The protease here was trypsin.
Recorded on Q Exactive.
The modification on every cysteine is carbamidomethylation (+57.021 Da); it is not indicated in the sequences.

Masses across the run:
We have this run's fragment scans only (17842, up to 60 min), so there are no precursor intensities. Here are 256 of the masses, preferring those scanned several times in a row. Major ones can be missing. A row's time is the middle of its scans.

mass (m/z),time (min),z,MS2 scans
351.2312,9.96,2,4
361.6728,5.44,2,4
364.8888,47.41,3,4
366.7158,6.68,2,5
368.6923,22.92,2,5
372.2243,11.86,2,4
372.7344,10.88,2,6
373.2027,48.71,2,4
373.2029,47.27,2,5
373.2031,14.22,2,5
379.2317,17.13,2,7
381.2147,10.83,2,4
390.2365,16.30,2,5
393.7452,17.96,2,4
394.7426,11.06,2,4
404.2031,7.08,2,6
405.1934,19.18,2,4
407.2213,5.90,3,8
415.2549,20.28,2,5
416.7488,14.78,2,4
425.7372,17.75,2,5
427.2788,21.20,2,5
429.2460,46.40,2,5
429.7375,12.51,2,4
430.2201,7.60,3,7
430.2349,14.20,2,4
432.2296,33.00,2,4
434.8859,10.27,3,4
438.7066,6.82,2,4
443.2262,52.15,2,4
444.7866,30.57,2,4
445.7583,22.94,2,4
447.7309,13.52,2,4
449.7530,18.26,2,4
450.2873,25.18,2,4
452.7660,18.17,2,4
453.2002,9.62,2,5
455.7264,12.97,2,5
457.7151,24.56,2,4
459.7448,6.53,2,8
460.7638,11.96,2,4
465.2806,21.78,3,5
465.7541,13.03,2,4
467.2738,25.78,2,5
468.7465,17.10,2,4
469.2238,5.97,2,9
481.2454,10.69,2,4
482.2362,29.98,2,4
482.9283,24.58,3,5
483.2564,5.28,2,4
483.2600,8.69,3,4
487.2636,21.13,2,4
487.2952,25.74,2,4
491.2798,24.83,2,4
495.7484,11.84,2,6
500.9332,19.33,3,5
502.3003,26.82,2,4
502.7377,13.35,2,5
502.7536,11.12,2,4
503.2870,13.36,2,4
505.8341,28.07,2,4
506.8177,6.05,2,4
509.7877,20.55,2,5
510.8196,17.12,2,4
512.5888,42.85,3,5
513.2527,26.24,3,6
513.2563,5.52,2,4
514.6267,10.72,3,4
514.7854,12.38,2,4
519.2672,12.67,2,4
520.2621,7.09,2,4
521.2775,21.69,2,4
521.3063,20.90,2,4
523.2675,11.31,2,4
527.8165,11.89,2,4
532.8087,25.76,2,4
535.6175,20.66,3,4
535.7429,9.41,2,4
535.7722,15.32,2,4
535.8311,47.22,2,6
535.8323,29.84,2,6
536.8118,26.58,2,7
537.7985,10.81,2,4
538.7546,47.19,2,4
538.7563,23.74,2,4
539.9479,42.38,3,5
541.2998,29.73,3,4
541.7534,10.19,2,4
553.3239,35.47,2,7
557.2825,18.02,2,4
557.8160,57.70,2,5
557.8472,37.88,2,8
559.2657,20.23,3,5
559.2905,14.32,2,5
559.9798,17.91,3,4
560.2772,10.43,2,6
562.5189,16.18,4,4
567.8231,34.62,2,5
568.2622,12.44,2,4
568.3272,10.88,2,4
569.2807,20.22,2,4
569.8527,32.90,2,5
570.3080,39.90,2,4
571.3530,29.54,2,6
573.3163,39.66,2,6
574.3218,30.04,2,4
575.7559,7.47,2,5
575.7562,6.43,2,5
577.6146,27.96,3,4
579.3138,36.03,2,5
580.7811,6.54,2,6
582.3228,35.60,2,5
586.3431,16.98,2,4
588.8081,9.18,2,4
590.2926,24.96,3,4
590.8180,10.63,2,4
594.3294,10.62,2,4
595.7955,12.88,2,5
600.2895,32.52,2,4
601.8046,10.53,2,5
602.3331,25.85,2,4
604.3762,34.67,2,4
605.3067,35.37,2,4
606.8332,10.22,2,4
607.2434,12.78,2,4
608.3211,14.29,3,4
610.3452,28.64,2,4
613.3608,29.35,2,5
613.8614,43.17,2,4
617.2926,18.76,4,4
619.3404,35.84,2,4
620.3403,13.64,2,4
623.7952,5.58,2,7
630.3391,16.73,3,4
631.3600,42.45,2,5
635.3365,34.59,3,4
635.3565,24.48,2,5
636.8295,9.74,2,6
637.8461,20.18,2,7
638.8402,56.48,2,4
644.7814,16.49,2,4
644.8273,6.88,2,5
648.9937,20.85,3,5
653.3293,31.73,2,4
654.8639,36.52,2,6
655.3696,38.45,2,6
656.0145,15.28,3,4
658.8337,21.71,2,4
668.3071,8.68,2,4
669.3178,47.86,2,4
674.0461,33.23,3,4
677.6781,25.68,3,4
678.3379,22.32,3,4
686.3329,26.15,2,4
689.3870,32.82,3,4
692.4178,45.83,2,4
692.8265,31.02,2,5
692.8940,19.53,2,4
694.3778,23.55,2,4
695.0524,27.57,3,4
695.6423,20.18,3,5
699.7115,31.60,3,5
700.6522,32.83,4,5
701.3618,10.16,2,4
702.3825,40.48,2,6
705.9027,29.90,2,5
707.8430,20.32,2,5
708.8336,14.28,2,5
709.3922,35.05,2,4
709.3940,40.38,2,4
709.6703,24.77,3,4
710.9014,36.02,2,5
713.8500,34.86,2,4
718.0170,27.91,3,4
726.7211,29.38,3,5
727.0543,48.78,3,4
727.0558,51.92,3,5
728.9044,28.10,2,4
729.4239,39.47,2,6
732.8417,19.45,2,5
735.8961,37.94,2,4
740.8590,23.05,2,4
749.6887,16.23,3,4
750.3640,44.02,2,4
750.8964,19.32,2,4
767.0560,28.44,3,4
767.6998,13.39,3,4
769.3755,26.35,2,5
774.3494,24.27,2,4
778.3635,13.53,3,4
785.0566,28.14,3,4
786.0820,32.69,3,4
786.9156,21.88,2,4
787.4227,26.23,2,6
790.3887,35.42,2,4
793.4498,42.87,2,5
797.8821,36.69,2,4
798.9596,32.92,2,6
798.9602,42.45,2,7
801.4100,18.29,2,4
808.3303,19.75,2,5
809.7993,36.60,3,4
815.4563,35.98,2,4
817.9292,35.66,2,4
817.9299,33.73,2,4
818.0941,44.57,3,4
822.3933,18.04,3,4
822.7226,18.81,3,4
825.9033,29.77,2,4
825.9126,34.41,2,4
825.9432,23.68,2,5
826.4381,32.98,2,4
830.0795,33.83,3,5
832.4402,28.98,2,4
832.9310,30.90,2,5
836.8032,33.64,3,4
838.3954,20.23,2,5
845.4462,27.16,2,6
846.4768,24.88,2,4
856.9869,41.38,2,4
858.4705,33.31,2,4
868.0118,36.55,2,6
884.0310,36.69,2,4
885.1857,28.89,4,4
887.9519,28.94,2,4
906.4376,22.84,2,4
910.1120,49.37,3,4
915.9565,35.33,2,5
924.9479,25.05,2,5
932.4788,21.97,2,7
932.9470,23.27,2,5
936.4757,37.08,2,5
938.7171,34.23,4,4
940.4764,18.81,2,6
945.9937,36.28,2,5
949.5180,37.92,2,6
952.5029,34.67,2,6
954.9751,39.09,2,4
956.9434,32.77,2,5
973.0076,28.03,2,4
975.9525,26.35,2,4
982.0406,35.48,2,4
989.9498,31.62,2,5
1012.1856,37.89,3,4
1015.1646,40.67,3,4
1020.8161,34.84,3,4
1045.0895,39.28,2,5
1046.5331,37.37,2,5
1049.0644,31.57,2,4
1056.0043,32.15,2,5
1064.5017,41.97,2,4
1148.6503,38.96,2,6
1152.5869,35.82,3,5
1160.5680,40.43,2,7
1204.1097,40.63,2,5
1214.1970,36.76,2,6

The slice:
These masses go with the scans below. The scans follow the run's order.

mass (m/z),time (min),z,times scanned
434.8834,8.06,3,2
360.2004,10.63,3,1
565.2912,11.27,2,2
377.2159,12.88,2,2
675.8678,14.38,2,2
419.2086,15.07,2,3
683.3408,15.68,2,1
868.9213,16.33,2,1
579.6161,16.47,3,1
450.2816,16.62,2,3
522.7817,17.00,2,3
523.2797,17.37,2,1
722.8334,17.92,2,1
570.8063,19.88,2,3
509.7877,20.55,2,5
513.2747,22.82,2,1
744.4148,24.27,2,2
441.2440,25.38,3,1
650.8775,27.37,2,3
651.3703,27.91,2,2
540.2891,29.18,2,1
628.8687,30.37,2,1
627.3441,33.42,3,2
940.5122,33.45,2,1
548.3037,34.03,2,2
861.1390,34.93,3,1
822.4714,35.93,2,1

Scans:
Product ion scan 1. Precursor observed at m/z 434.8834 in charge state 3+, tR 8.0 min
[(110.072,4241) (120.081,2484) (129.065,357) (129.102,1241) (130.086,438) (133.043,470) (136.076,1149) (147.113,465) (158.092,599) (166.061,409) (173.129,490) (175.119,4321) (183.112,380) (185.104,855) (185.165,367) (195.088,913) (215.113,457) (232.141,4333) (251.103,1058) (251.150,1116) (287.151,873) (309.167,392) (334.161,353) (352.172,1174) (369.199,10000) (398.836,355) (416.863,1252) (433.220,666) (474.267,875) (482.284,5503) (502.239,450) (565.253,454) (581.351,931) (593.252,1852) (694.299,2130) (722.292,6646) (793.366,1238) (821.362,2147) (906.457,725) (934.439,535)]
Ions assigned:
110.072 → H immonium
120.081 → F immonium
133.043 → C(cam) immonium
158.092 → y1-NH3
175.119 → y1
185.104 → y3++
195.088 → HG internal
215.113 → y2-NH3
232.141 → y2
251.150 → IH internal
287.151 → b2-NH3
352.172 → y3-NH3
369.199 → y3
433.220 → b3
482.284 → y4
565.253 → a4
581.351 → y5
593.252 → b4
694.299 → a5
722.292 → b5
793.366 → a6
821.362 → b6
906.457 → a7
934.439 → b7
Potential peptides:
1) FRECEVIHGR - 99%

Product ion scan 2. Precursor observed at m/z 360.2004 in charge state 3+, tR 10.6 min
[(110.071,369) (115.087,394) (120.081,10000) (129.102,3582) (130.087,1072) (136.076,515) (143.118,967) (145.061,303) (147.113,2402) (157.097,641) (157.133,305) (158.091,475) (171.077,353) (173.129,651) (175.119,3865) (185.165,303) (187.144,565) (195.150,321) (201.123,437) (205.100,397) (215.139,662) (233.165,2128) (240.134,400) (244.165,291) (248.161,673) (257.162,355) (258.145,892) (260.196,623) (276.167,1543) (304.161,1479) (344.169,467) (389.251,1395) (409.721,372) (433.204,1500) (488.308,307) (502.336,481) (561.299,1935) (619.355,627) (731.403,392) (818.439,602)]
Ions assigned: none
Potential peptides: no reliable match

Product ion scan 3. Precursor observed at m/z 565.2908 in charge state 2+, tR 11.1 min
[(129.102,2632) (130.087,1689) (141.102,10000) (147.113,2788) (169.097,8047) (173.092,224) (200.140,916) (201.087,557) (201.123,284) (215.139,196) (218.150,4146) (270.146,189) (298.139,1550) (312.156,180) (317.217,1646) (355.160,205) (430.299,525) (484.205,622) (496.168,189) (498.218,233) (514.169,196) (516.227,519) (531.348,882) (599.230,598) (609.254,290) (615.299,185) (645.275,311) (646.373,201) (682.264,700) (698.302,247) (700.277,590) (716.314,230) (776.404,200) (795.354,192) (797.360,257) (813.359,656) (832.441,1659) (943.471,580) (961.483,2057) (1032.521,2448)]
Ions assigned:
129.102 → y1-H2O
130.087 → y1-NH3
141.102 → a2
147.113 → y1
169.097 → b2
173.092 → AE-CO internal
200.140 → y2-H2O
201.087 → AE internal
201.123 → y2-NH3
215.139 → TL internal
218.150 → y2
270.146 → a3
298.139 → b3
317.217 → y3
355.160 → b4
430.299 → y4
484.205 → b5
531.348 → y5
599.230 → b6
646.373 → y6
682.264 → b7-H2O
700.277 → b7
795.354 → b8-H2O
813.359 → b8
832.441 → y8
943.471 → y9-H2O
961.483 → y9
1032.521 → y10
Potential peptides:
1) PAEGEDTLVAK - 99%

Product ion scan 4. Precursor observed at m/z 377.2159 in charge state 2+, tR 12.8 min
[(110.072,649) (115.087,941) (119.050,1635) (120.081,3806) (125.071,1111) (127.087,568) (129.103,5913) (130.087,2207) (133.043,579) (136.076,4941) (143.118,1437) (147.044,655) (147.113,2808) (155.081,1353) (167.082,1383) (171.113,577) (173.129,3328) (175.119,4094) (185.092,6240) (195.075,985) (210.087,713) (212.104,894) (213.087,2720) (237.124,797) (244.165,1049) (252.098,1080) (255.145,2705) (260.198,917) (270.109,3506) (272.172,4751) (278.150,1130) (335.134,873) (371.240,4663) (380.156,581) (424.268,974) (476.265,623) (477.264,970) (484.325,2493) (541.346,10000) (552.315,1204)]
Ions assigned:
127.087 → PG-CO internal
143.118 → GI-CO internal
155.081 → PG internal
171.113 → GI internal
175.119 → y1
185.092 → a2
195.075 → b2-H2O
213.087 → b2
252.098 → b3-H2O
255.145 → y2-NH3
270.109 → b3
272.172 → y2
371.240 → y3
484.325 → y4
541.346 → y5
Potential peptides:
1) DPGIVPR - 99%

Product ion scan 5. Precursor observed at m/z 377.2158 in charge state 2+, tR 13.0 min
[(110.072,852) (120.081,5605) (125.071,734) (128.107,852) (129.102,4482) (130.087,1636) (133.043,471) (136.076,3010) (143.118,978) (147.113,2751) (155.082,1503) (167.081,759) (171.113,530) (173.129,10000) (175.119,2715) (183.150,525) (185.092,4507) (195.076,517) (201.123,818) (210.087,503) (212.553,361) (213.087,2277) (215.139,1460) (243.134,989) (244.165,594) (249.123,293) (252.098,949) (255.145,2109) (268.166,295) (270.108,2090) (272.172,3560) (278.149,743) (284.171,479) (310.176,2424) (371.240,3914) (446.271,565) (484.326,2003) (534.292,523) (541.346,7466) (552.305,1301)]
Same precursor as scan 4 and at about the same time. Recurring here: that scan's b2, b3, y1, y2, y3, y4 and y5.
Ions assigned:
143.118 → GI-CO internal
155.082 → PG internal
171.113 → GI internal
175.119 → y1
185.092 → a2
195.076 → b2-H2O
213.087 → b2
252.098 → b3-H2O
255.145 → y2-NH3
268.166 → PGI internal
270.108 → b3
272.172 → y2
371.240 → y3
484.326 → y4
541.346 → y5
Potential peptides:
1) DPGIVPR - 98%

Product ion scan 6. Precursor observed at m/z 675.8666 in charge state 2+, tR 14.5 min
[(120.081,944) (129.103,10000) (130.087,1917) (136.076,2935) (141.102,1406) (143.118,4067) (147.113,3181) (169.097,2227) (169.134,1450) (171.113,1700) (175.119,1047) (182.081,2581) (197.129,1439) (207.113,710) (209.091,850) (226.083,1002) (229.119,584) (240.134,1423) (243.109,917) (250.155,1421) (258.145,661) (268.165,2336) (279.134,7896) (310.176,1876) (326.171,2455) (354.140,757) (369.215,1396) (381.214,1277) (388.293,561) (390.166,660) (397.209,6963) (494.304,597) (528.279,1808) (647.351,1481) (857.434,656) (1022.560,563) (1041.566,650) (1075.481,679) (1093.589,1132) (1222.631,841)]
Ions assigned:
129.103 → y1-H2O
130.087 → y1-NH3
136.076 → Y immonium
147.113 → y1
240.134 → b2-H2O
258.145 → b2
310.176 → y2
381.214 → y3
857.434 → b8
1022.560 → y9
1041.566 → b10
1093.589 → y10
1222.631 → y11
Potential peptides:
1) KEAAENTLLAYK - 99%

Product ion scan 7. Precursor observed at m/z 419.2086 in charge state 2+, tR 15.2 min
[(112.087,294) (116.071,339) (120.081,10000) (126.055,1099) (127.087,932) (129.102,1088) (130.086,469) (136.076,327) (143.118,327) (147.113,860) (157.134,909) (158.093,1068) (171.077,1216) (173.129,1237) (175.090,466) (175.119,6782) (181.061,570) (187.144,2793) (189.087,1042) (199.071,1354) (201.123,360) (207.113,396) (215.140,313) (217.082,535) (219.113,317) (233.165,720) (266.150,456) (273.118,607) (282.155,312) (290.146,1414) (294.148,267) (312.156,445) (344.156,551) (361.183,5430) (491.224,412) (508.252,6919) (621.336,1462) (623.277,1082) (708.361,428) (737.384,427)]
Ions assigned:
112.087 → R-NH3 immonium
120.081 → F immonium
158.093 → y1-NH3
173.129 → SL-CO internal
175.119 → y1
189.087 → a2
199.071 → b2-H2O
201.123 → SL internal
217.082 → b2
219.113 → FA internal
273.118 → y2-NH3
290.146 → y2
312.156 → b3-H2O
344.156 → y3-NH3
361.183 → y3
491.224 → y4-NH3
508.252 → y4
621.336 → y5
Potential peptides:
1) ESLFADR - 99%

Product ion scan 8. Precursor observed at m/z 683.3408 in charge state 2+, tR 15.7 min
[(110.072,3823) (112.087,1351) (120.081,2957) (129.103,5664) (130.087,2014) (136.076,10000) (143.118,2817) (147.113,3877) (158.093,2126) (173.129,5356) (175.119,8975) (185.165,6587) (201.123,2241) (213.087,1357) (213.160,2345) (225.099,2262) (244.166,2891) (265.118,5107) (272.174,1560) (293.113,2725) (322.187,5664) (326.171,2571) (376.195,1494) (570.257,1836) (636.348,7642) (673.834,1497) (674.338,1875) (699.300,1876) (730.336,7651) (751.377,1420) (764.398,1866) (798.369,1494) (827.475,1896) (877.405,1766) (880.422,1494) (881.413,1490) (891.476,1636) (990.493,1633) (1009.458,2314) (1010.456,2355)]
Ions assigned:
112.087 → R-NH3 immonium
120.081 → F immonium
158.093 → y1-NH3
173.129 → a2
175.119 → y1
201.123 → b2
376.195 → y3
636.348 → y5
674.338 → precursor-H2O++
730.336 → b6
751.377 → y6
877.405 → b7
880.422 → y7
990.493 → b8
1009.458 → y8
1010.456 → y8 M+1
Potential peptides:
1) SLREEDFISNR - 99%

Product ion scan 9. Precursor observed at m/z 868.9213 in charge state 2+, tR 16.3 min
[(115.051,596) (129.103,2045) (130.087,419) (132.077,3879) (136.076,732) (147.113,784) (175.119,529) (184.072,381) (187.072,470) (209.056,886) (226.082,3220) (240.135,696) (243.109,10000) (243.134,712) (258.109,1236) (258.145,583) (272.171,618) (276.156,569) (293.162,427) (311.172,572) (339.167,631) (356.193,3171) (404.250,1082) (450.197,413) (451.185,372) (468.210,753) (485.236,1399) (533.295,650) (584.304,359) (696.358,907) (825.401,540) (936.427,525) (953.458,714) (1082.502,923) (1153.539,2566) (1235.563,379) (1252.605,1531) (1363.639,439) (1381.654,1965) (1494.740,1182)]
Ions assigned:
129.103 → y1-H2O
130.087 → y1-NH3
136.076 → Y immonium
147.113 → y1
226.082 → b2-NH3
243.109 → b2
243.134 → IE internal
258.109 → EQ internal
258.145 → y2-H2O
276.156 → y2
339.167 → b3-NH3
356.193 → b3
404.250 → y3
468.210 → b4-NH3
485.236 → b4
533.295 → y4
584.304 → b5
696.358 → y5
825.401 → y6
936.427 → y7-NH3
953.458 → y7
1082.502 → y8
1153.539 → y9
1252.605 → y10
1363.639 → y11-H2O
1381.654 → y11
1494.740 → y12
Potential peptides:
1) NQIEVAEQEYEKEK - 99%

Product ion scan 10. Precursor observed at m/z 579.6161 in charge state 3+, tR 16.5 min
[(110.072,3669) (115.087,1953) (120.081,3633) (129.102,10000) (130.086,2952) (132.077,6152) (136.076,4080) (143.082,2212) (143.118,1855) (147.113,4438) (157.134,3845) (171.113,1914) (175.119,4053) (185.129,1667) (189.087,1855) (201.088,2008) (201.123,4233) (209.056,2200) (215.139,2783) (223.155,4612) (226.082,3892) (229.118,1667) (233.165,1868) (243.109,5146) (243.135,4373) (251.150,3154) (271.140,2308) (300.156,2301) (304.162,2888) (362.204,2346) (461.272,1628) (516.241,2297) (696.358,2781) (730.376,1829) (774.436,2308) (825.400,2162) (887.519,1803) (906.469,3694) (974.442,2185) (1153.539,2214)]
The same neutral mass as scan 9, in a different charge state and at about the same time. Recurring here: scan 9's b2, y1, y5, y6 and y9.
Ions assigned:
129.102 → y1-H2O
130.086 → y1-NH3
136.076 → Y immonium
147.113 → y1
226.082 → b2-NH3
243.109 → b2
300.156 → EVA internal
696.358 → y5
825.400 → y6
1153.539 → y9
Potential peptides:
1) NQIEVAEQEYEKEK - 90%

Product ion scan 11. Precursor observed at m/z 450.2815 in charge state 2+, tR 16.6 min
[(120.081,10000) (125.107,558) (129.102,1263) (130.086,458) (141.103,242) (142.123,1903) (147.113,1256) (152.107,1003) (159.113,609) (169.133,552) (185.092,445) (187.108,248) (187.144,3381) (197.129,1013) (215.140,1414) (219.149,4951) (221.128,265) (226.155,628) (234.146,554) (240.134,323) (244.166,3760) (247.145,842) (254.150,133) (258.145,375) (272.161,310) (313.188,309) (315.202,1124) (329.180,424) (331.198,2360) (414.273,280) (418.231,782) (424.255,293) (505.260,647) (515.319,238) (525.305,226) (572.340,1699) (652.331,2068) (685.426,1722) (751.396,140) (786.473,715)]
Ions assigned:
129.102 → y1-H2O
130.086 → y1-NH3
147.113 → y1
187.144 → a2
197.129 → b2-H2O
215.140 → b2
226.155 → y2-H2O
240.134 → GTV-H2O internal
244.166 → y2
254.150 → TLG-H2O internal
258.145 → GTV internal
272.161 → TLG internal
315.202 → y3
329.180 → GTVA internal
414.273 → y4
515.319 → y5
572.340 → y6
685.426 → y7
786.473 → y8
Potential peptides:
1) LTLGTVAPK - 99%

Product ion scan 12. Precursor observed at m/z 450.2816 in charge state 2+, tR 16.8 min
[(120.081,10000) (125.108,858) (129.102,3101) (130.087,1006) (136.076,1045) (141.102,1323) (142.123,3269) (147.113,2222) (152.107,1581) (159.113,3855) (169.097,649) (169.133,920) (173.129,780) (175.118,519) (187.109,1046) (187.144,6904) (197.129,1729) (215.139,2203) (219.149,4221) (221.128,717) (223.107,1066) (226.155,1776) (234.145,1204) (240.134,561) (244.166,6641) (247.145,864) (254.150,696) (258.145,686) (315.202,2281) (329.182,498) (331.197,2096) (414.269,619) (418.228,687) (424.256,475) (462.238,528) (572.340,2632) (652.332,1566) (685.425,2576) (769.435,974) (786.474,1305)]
Same precursor as scan 11 and at about the same time. Shared peaks include that scan's b2, y1, y2, y3, y4, y6, y7 and y8.
Ions assigned:
129.102 → y1-H2O
130.087 → y1-NH3
141.102 → AP-CO internal
147.113 → y1
169.097 → AP internal
187.144 → a2
197.129 → b2-H2O
215.139 → b2
226.155 → y2-H2O
240.134 → GTV-H2O internal
244.166 → y2
258.145 → GTV internal
315.202 → y3
329.182 → GTVA internal
414.269 → y4
572.340 → y6
685.425 → y7
786.474 → y8
Potential peptides:
1) LTLGTVAPK - 99%

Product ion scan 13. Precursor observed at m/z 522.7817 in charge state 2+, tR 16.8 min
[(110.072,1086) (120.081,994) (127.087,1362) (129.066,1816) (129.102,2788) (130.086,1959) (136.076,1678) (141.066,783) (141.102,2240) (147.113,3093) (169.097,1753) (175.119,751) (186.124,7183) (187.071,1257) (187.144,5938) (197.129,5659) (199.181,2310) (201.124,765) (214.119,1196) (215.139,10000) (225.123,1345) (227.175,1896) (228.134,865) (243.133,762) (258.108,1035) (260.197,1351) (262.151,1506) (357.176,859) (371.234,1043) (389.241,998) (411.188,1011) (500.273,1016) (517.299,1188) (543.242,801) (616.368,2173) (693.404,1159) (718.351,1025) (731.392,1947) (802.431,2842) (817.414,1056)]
Ions assigned:
129.102 → y1-H2O
130.086 → y1-NH3
147.113 → y1
215.139 → a2
225.123 → b2-H2O
243.133 → b2
260.197 → y2
357.176 → VQE internal
371.234 → y3-H2O
389.241 → y3
411.188 → b4-H2O
500.273 → y4-NH3
517.299 → y4
616.368 → y5
731.392 → y6
802.431 → y7
Potential peptides:
1) EIADVQELK - 99%

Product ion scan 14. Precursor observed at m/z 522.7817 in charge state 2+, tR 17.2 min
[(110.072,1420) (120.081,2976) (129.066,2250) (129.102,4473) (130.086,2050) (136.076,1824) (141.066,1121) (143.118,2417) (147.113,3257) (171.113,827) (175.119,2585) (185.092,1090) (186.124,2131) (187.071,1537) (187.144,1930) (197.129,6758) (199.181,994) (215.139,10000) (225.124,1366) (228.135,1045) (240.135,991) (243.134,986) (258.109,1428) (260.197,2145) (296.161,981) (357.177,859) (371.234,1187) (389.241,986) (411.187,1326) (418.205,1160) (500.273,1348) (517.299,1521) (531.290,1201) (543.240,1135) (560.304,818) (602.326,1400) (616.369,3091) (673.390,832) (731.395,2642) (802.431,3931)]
Same precursor as scan 13 and at about the same time. Shared peaks include scan 13's b2, y1, y2, y3, y4, y5, y6 and y7.
Ions assigned:
129.102 → y1-H2O
130.086 → y1-NH3
147.113 → y1
187.071 → AD internal
215.139 → a2
225.124 → b2-H2O
228.135 → VQ internal
243.134 → b2
258.109 → QE internal
260.197 → y2
296.161 → b3-H2O
357.177 → VQE internal
389.241 → y3
411.187 → b4-H2O
500.273 → y4-NH3
517.299 → y4
616.369 → y5
731.395 → y6
802.431 → y7
Potential peptides:
1) EIADVQELK - 99%

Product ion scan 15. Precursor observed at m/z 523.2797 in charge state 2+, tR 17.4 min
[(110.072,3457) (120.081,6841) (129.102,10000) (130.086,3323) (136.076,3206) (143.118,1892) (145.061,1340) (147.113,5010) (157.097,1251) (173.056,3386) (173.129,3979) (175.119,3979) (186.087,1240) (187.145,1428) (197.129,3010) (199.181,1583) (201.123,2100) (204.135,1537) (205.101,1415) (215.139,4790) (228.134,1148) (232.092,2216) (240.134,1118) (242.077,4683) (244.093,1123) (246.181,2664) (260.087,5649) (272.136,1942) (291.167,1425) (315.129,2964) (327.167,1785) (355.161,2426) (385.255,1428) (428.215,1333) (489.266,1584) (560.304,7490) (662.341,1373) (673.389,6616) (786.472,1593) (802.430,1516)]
Ions assigned:
129.102 → y1-H2O
130.086 → y1-NH3
145.061 → a2
147.113 → y1
173.056 → b2
173.129 → SL-CO internal
186.087 → AN internal
201.123 → SL internal
232.092 → a3
242.077 → b3-H2O
244.093 → NE internal
246.181 → y2
260.087 → b3
315.129 → ANE internal
355.161 → b4-H2O
428.215 → IANE internal
489.266 → y4
560.304 → y5
673.389 → y6
786.472 → y7
Potential peptides:
1) DGSLIANEVK - 99%

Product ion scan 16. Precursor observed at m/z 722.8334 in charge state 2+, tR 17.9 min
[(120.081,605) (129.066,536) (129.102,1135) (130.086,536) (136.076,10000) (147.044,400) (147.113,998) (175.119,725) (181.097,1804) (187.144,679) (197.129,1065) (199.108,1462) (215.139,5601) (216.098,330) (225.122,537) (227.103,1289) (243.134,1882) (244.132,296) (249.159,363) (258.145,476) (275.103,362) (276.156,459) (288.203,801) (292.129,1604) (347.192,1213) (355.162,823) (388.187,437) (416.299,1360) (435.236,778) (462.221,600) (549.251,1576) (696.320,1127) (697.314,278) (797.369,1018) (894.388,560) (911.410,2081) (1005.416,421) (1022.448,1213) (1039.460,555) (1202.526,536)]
Ions assigned:
120.081 → F immonium
129.102 → y1-H2O
130.086 → y1-NH3
136.076 → Y immonium
147.113 → y1
215.139 → a2
216.098 → NT internal
225.122 → b2-H2O
243.134 → b2
258.145 → y2-H2O
276.156 → y2
292.129 → YQ internal
347.192 → y3
388.187 → b3-H2O
462.221 → y4
549.251 → y5
696.320 → y6
797.369 → y7
894.388 → y8-NH3
911.410 → y8
1022.448 → y9-NH3
1039.460 → y9
1202.526 → y10
Potential peptides:
1) ELYQNTFSDAEK - 99%

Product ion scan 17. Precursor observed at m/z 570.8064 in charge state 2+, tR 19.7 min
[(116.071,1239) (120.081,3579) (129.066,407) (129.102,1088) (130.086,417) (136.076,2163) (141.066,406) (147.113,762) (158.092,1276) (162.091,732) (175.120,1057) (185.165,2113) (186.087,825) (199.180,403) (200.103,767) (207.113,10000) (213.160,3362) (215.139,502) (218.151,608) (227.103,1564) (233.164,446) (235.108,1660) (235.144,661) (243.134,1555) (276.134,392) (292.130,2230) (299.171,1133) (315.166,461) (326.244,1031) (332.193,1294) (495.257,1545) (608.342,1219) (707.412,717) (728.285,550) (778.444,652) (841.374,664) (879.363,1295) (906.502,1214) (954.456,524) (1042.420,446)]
Ions assigned:
120.081 → F immonium
129.066 → GA internal
129.102 → y1-H2O
130.086 → y1-NH3
147.113 → y1
185.165 → VI-CO internal
200.103 → GAA internal
207.113 → a2
213.160 → VI internal
235.108 → b2
276.134 → FGA internal
292.130 → b3
299.171 → GAAV internal
495.257 → y4
608.342 → y5
707.412 → y6
778.444 → y7
906.502 → y9
Potential peptides:
1) SFGAAVIFNSK - 99%

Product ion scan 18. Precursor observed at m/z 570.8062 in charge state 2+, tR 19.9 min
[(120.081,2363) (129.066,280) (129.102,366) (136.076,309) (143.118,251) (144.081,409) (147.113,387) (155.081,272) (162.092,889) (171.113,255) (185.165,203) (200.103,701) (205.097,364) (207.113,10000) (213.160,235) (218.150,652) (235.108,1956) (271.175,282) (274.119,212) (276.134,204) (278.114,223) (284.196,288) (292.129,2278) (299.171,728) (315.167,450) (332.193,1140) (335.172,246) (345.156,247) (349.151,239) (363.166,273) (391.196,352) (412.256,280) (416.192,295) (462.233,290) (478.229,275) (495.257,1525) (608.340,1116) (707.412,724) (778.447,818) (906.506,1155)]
The same precursor as scan 17 and at about the same time. Shared peaks include scan 17's b2, b3, y1, y4, y5, y6, y7 and y9.
Ions assigned:
120.081 → F immonium
129.066 → GA internal
129.102 → y1-H2O
143.118 → AV-CO internal
147.113 → y1
171.113 → AV internal
185.165 → VI-CO internal
200.103 → GAA internal
205.097 → FG internal
207.113 → a2
213.160 → VI internal
235.108 → b2
274.119 → b3-H2O
276.134 → FGA internal
284.196 → AVI internal
292.129 → b3
299.171 → GAAV internal
335.172 → a4
345.156 → b4-H2O
349.151 → FNS internal
363.166 → b4
416.192 → b5-H2O
462.233 → IFNS internal
478.229 → y4-NH3
495.257 → y4
608.340 → y5
707.412 → y6
778.447 → y7
906.506 → y9
Potential peptides:
1) SFGAAVIFNSK - 99%

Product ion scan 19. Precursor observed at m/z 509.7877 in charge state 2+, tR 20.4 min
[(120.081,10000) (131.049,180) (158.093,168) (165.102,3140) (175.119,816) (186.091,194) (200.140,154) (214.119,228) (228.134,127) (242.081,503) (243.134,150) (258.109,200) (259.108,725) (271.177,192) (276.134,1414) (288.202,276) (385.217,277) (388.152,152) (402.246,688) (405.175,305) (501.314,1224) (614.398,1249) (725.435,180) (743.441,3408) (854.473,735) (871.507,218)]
Ions assigned:
120.081 → F immonium
158.093 → y1-NH3
175.119 → y1
200.140 → NI-CO internal
214.119 → VN internal
228.134 → NI internal
243.134 → EI internal
258.109 → QE internal
259.108 → b2-NH3
271.177 → y2-NH3
276.134 → b2
288.202 → y2
385.217 → y3-NH3
388.152 → b3-NH3
402.246 → y3
405.175 → b3
501.314 → y4
614.398 → y5
725.435 → y6-H2O
743.441 → y6
854.473 → y7-NH3
871.507 → y7
Potential peptides:
1) FQEIVNIR - 99%

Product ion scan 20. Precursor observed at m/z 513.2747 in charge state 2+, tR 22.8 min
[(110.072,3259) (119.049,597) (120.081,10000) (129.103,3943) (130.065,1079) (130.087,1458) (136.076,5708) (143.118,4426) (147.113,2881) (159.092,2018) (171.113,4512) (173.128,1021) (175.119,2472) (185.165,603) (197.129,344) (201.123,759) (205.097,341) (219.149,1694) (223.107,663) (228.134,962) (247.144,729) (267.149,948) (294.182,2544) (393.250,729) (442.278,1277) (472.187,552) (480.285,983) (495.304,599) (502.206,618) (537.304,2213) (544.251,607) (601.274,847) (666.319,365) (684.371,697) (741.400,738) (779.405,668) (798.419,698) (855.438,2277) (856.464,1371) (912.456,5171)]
Ions assigned:
120.081 → F immonium
129.103 → y1-H2O
130.087 → y1-NH3
143.118 → a2
147.113 → y1
171.113 → b2
205.097 → GF internal
219.149 → VF-CO internal
228.134 → b3
247.144 → VF internal
267.149 → b4-H2O
294.182 → y2
393.250 → y3
480.285 → y4
537.304 → y5
684.371 → y6
741.400 → y7
798.419 → y8
855.438 → y9
912.456 → y10
Potential peptides:
1) LGGGGFGSVFK - 99%

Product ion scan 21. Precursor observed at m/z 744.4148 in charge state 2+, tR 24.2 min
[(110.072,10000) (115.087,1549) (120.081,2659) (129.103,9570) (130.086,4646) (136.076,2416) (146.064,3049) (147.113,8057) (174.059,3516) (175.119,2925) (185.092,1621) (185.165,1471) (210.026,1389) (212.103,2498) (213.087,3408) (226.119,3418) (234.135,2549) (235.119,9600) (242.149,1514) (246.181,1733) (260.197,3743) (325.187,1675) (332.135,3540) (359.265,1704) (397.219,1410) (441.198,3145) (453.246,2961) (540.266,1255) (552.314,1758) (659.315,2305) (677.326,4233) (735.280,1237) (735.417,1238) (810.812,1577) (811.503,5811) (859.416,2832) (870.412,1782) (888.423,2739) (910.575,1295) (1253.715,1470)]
Ions assigned:
110.072 → H immonium
129.103 → y1-H2O
130.086 → y1-NH3
147.113 → y1
185.092 → PD-CO internal
212.103 → PN internal
213.087 → PD internal
235.119 → b2
242.149 → LQ internal
260.197 → y2
325.187 → PNL internal
332.135 → b3-H2O
359.265 → y3
441.198 → PDID internal
453.246 → PNLQ internal
540.266 → PDIDV internal
552.314 → PNLQV internal
659.315 → b6-H2O
677.326 → b6
735.417 → precursor-H2O++
811.503 → y7
870.412 → b8-H2O
888.423 → b8
910.575 → y8
1253.715 → y11
Potential peptides:
1) HPDIDVPNLQVIK - 99%

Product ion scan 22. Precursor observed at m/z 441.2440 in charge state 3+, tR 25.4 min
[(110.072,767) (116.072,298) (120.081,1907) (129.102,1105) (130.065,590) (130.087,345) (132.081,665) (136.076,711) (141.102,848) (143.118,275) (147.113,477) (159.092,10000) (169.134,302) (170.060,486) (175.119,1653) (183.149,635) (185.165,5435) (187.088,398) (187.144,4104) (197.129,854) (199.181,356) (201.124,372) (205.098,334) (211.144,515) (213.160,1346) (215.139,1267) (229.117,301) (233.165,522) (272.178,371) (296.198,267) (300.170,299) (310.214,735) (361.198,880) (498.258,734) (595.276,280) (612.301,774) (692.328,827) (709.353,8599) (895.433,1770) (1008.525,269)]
Ions assigned:
110.072 → H immonium
159.092 → W immonium
175.119 → y1
185.165 → a2
187.144 → LT-CO internal
197.129 → LT-H2O internal
213.160 → b2
215.139 → LT internal
272.178 → LW-CO internal
296.198 → b3-H2O
300.170 → LW internal
361.198 → y2
498.258 → y3
595.276 → y4-NH3
612.301 → y4
692.328 → y5-NH3
709.353 → y5
895.433 → y6
1008.525 → y7
Potential peptides:
1) VLTLWPNHWR - 99%

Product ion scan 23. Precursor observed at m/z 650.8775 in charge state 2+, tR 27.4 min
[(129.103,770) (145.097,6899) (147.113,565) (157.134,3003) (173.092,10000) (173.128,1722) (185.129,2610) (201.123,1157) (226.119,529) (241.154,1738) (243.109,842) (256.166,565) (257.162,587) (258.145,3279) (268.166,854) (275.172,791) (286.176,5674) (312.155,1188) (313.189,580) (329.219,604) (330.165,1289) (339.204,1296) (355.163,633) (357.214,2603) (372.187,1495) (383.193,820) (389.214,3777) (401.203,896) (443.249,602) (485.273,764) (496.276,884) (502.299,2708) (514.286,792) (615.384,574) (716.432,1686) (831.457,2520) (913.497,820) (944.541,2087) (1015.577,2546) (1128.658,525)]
Ions assigned:
129.103 → y1-H2O
145.097 → a2
147.113 → y1
157.134 → AI-CO internal
173.092 → b2
185.129 → AI internal
243.109 → NQ internal
256.166 → AIA internal
257.162 → y2-H2O
258.145 → y2-NH3
268.166 → b3-H2O
275.172 → y2
286.176 → b3
312.155 → IDT-H2O internal
329.219 → a4
330.165 → IDT internal
339.204 → b4-H2O
357.214 → b4
372.187 → y3-NH3
389.214 → y3
401.203 → AIDT internal
443.249 → IDTI internal
485.273 → y4-NH3
502.299 → y4
615.384 → y5
716.432 → y6
831.457 → y7
944.541 → y8
1015.577 → y9
1128.658 → y10
Potential peptides:
1) TAIAIDTILNQK - 99%

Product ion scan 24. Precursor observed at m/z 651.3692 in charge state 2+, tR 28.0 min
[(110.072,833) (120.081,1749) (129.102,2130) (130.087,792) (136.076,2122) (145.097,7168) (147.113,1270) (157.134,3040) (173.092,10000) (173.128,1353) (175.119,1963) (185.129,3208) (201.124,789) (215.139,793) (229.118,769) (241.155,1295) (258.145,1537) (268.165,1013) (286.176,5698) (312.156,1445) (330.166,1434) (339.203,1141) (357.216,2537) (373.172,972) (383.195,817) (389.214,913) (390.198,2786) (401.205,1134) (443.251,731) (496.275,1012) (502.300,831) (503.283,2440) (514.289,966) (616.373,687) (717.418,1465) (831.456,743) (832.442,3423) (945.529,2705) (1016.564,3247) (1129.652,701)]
Relative to scan 23, this peptide measures about 0.98 Da heavier. Recurring here: that scan's b2, b3, b4 and y1. Shifted by that mass: scan 23's y3 to 390.198, y4 to 503.283, y5 to 616.373, y6 to 717.418, y7 to 832.442.
Ions assigned:
129.102 → y1-H2O
130.087 → y1-NH3
145.097 → a2
147.113 → y1
157.134 → AI-CO internal
173.092 → b2
185.129 → AI internal
201.124 → ID-CO internal
215.139 → TI internal
229.118 → ID internal
258.145 → y2-H2O
268.165 → b3-H2O
286.176 → b3
312.156 → IDT-H2O internal
330.166 → IDT internal
339.203 → b4-H2O
357.216 → b4
373.172 → y3-NH3
390.198 → y3
401.205 → AIDT internal
443.251 → IDTI internal
503.283 → y4
616.373 → y5
717.418 → y6
832.442 → y7
945.529 → y8
1016.564 → y9
1129.652 → y10
Potential peptides:
1) TAIAIDTILNQ(deam)K - 75%
2) TAIAIDTILN(deam)QK - 25%
The doubt is over which residue is modified.

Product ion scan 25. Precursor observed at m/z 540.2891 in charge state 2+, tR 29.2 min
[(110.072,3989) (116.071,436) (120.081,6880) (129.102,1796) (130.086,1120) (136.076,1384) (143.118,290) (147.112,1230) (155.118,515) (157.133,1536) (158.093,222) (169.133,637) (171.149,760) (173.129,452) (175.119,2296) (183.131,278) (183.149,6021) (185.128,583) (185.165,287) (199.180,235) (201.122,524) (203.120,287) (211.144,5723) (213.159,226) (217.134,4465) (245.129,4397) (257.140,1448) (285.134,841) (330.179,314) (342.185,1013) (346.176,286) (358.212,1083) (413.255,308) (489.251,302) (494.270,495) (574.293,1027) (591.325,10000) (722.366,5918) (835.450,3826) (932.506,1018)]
Ions assigned:
120.081 → F immonium
158.093 → y1-NH3
175.119 → y1
183.149 → PI-CO internal
211.144 → PI internal
217.134 → a2
245.129 → b2
330.179 → y3-NH3
342.185 → PIM internal
346.176 → PFT internal
358.212 → b3
489.251 → b4
494.270 → y4
574.293 → y5-NH3
591.325 → y5
722.366 → y6
835.450 → y7
932.506 → y8
Potential peptides:
1) FPIMPFTAR - 99%

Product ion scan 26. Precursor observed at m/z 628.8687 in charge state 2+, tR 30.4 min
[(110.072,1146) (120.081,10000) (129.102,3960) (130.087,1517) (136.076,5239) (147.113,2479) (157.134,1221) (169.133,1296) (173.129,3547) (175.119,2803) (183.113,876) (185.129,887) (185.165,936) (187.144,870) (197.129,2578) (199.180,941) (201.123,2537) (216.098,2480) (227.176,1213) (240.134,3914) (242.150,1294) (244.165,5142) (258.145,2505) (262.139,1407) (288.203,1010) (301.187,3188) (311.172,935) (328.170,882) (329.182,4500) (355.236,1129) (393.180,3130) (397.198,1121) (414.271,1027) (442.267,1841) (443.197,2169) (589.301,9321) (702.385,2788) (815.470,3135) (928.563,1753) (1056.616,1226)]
Ions assigned:
129.102 → y1-H2O
130.087 → y1-NH3
147.113 → y1
216.098 → b2
244.165 → y2
301.187 → a3
311.172 → b3-H2O
329.182 → b3
355.236 → QLL internal
414.271 → a4
442.267 → b4
702.385 → b6
815.470 → y7
928.563 → y8
Potential peptides:
1) SQLLIM(ox)TPIPK - 90%

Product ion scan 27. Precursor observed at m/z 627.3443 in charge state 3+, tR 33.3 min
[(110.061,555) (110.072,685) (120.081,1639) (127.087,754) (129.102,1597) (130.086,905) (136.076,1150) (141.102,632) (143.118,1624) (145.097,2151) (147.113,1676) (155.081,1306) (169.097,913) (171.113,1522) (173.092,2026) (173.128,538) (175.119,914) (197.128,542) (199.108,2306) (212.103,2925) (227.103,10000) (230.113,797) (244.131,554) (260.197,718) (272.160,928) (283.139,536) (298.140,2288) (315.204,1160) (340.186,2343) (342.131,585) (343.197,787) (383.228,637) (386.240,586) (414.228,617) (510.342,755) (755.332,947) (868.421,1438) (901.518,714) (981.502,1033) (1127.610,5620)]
Ions assigned:
110.072 → H immonium
129.102 → y1-H2O
130.086 → y1-NH3
136.076 → Y immonium
145.097 → a2
147.113 → y1
155.081 → b2-H2O
173.092 → b2
212.103 → b3-H2O
230.113 → b3
260.197 → y2
272.160 → TGL internal
298.140 → APE internal
315.204 → a4
340.186 → PEI internal
342.131 → PED internal
343.197 → b4
510.342 → y4
755.332 → PEDLYH internal
901.518 → y7
1127.610 → y9
Potential peptides:
1) ATGLAPEIPEDLYHLIK - 99%

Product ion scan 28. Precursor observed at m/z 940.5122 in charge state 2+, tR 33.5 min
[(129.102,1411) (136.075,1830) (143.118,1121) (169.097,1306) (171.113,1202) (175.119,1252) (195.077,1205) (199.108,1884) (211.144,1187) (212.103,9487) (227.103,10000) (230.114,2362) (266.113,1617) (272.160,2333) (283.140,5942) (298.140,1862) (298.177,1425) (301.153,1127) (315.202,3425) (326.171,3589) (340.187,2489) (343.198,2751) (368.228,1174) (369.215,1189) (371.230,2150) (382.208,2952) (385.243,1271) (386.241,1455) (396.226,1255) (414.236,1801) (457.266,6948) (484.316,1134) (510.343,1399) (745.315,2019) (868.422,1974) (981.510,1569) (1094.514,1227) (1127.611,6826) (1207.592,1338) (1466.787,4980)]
The same neutral mass as scan 27, in a different charge state and at about the same time. Shared peaks include scan 27's b3, b4, y4 and y9.
Ions assigned:
129.102 → y1-H2O
136.075 → Y immonium
212.103 → b3-H2O
230.114 → b3
272.160 → TGL internal
298.140 → APE internal
315.202 → a4
340.187 → PEI internal
343.198 → b4
386.241 → a5
396.226 → b5-H2O
414.236 → b5
510.343 → y4
1127.611 → y9
1466.787 → y12
Potential peptides:
1) ATGLAPEIPEDLYHLIK - 90%

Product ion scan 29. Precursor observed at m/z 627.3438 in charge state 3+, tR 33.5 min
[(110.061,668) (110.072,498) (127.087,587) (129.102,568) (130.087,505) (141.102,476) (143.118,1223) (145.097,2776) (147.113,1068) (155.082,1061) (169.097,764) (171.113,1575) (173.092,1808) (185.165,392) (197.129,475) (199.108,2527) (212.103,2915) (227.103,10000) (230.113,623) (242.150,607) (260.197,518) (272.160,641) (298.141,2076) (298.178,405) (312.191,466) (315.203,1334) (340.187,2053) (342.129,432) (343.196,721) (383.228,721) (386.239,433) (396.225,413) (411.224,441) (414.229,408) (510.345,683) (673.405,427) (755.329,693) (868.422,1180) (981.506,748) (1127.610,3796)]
The same neutral mass as scan 28, at another charge and at about the same time. Recurring here: that scan's b3, b4, y4 and y9.
Ions assigned:
110.072 → H immonium
129.102 → y1-H2O
130.087 → y1-NH3
145.097 → a2
147.113 → y1
155.082 → b2-H2O
173.092 → b2
212.103 → b3-H2O
230.113 → b3
242.150 → GLA internal
260.197 → y2
272.160 → TGL internal
298.141 → APE internal
315.203 → a4
340.187 → PEI internal
342.129 → PED internal
343.196 → b4
396.225 → b5-H2O
411.224 → LAPE internal
510.345 → y4
673.405 → y5
1127.610 → y9
Potential peptides:
1) ATGLAPEIPEDLYHLIK - 99%

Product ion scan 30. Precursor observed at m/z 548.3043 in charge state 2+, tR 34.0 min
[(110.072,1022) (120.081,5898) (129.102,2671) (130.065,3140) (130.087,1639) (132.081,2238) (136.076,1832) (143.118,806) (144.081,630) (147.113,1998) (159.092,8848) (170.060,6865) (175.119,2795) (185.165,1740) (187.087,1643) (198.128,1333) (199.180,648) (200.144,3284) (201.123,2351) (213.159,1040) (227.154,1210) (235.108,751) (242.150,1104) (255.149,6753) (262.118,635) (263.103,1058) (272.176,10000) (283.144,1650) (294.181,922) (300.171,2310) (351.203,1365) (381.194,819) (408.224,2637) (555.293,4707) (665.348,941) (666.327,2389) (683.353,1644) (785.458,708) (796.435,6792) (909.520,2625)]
Ions assigned:
120.081 → F immonium
129.102 → y1-H2O
130.087 → y1-NH3
147.113 → y1
159.092 → W immonium
242.150 → LQ internal
262.118 → FGG internal
272.176 → a2
294.181 → y2
300.171 → b2
351.203 → y3
408.224 → y4
555.293 → y5
666.327 → y6-NH3
683.353 → y6
796.435 → y7
909.520 → y8
Potential peptides:
1) WLLQFGGFK - 99%

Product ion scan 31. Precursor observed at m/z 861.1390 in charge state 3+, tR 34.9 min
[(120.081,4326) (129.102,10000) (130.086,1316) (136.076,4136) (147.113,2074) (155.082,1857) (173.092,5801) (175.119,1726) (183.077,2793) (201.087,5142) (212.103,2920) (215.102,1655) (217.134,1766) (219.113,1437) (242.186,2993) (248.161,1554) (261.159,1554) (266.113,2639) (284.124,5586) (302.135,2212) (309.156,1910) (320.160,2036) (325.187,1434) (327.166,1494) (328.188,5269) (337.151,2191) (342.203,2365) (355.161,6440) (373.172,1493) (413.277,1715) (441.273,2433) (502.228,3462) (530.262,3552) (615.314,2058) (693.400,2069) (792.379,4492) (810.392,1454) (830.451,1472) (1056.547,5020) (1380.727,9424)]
Ions assigned:
120.081 → F immonium
129.102 → y1-H2O
130.086 → y1-NH3
147.113 → y1
173.092 → a2
183.077 → b2-H2O
201.087 → b2
212.103 → PN internal
215.102 → DV internal
219.113 → AF internal
242.186 → LK internal
248.161 → y2
261.159 → FL internal
284.124 → b3-H2O
302.135 → b3
320.160 → TAF internal
325.187 → PNL internal
328.188 → LDV internal
342.203 → LLD internal
355.161 → b4-H2O
373.172 → b4
441.273 → LLDV internal
502.228 → b5-H2O
615.314 → b6-H2O
693.400 → y6
830.451 → y7
1056.547 → y9
1380.727 → y12
Potential peptides:
1) EATAFLLDVLKPNLPEHGFLQTK - 90%

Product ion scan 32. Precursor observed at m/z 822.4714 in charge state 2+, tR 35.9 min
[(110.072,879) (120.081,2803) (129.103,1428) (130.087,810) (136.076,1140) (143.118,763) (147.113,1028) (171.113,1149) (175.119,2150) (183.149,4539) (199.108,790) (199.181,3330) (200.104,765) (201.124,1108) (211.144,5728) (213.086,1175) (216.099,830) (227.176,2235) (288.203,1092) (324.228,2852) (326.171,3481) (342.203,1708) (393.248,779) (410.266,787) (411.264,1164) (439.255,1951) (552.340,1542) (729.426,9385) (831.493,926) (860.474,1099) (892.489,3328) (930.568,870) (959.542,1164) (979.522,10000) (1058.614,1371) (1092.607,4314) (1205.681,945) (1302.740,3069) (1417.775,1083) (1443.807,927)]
Ions assigned:
136.076 → Y immonium
143.118 → LG-CO internal
171.113 → LG internal
175.119 → y1
183.149 → PL-CO internal
199.181 → a2
201.124 → LS internal
211.144 → PL internal
213.086 → DP internal
227.176 → b2
324.228 → PLL internal
326.171 → LDP internal
342.203 → b3
411.264 → a4
439.255 → b4
552.340 → b5
729.426 → y7
892.489 → y8
979.522 → y9
1092.607 → y10
1205.681 → y11
1302.740 → y12
1417.775 → y13
Potential peptides:
1) ILDPLLSYPSTVLGR - 99%

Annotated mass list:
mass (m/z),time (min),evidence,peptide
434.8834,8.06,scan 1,FRECEVIHGR
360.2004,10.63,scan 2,not assigned
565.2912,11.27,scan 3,PAEGEDTLVAK
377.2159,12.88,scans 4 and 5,DPGIVPR
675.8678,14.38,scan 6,KEAAENTLLAYK
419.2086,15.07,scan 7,ESLFADR
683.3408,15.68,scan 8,SLREEDFISNR
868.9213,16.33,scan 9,NQIEVAEQEYEKEK
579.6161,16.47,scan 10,NQIEVAEQEYEKEK
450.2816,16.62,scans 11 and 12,LTLGTVAPK
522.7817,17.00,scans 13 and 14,EIADVQELK
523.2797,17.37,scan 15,DGSLIANEVK
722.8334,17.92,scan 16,ELYQNTFSDAEK
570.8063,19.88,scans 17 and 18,SFGAAVIFNSK
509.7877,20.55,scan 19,FQEIVNIR
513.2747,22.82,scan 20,LGGGGFGSVFK
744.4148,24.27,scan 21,HPDIDVPNLQVIK
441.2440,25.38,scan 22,VLTLWPNHWR
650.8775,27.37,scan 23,TAIAIDTILNQK
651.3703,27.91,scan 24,TAIAIDTILNQ(deam)K (site uncertain)
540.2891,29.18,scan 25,FPIMPFTAR
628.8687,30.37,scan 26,SQLLIM(ox)TPIPK
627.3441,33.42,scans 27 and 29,ATGLAPEIPEDLYHLIK
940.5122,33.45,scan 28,ATGLAPEIPEDLYHLIK
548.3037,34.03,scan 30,WLLQFGGFK
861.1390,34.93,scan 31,EATAFLLDVLKPNLPEHGFLQTK
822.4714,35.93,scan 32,ILDPLLSYPSTVLGR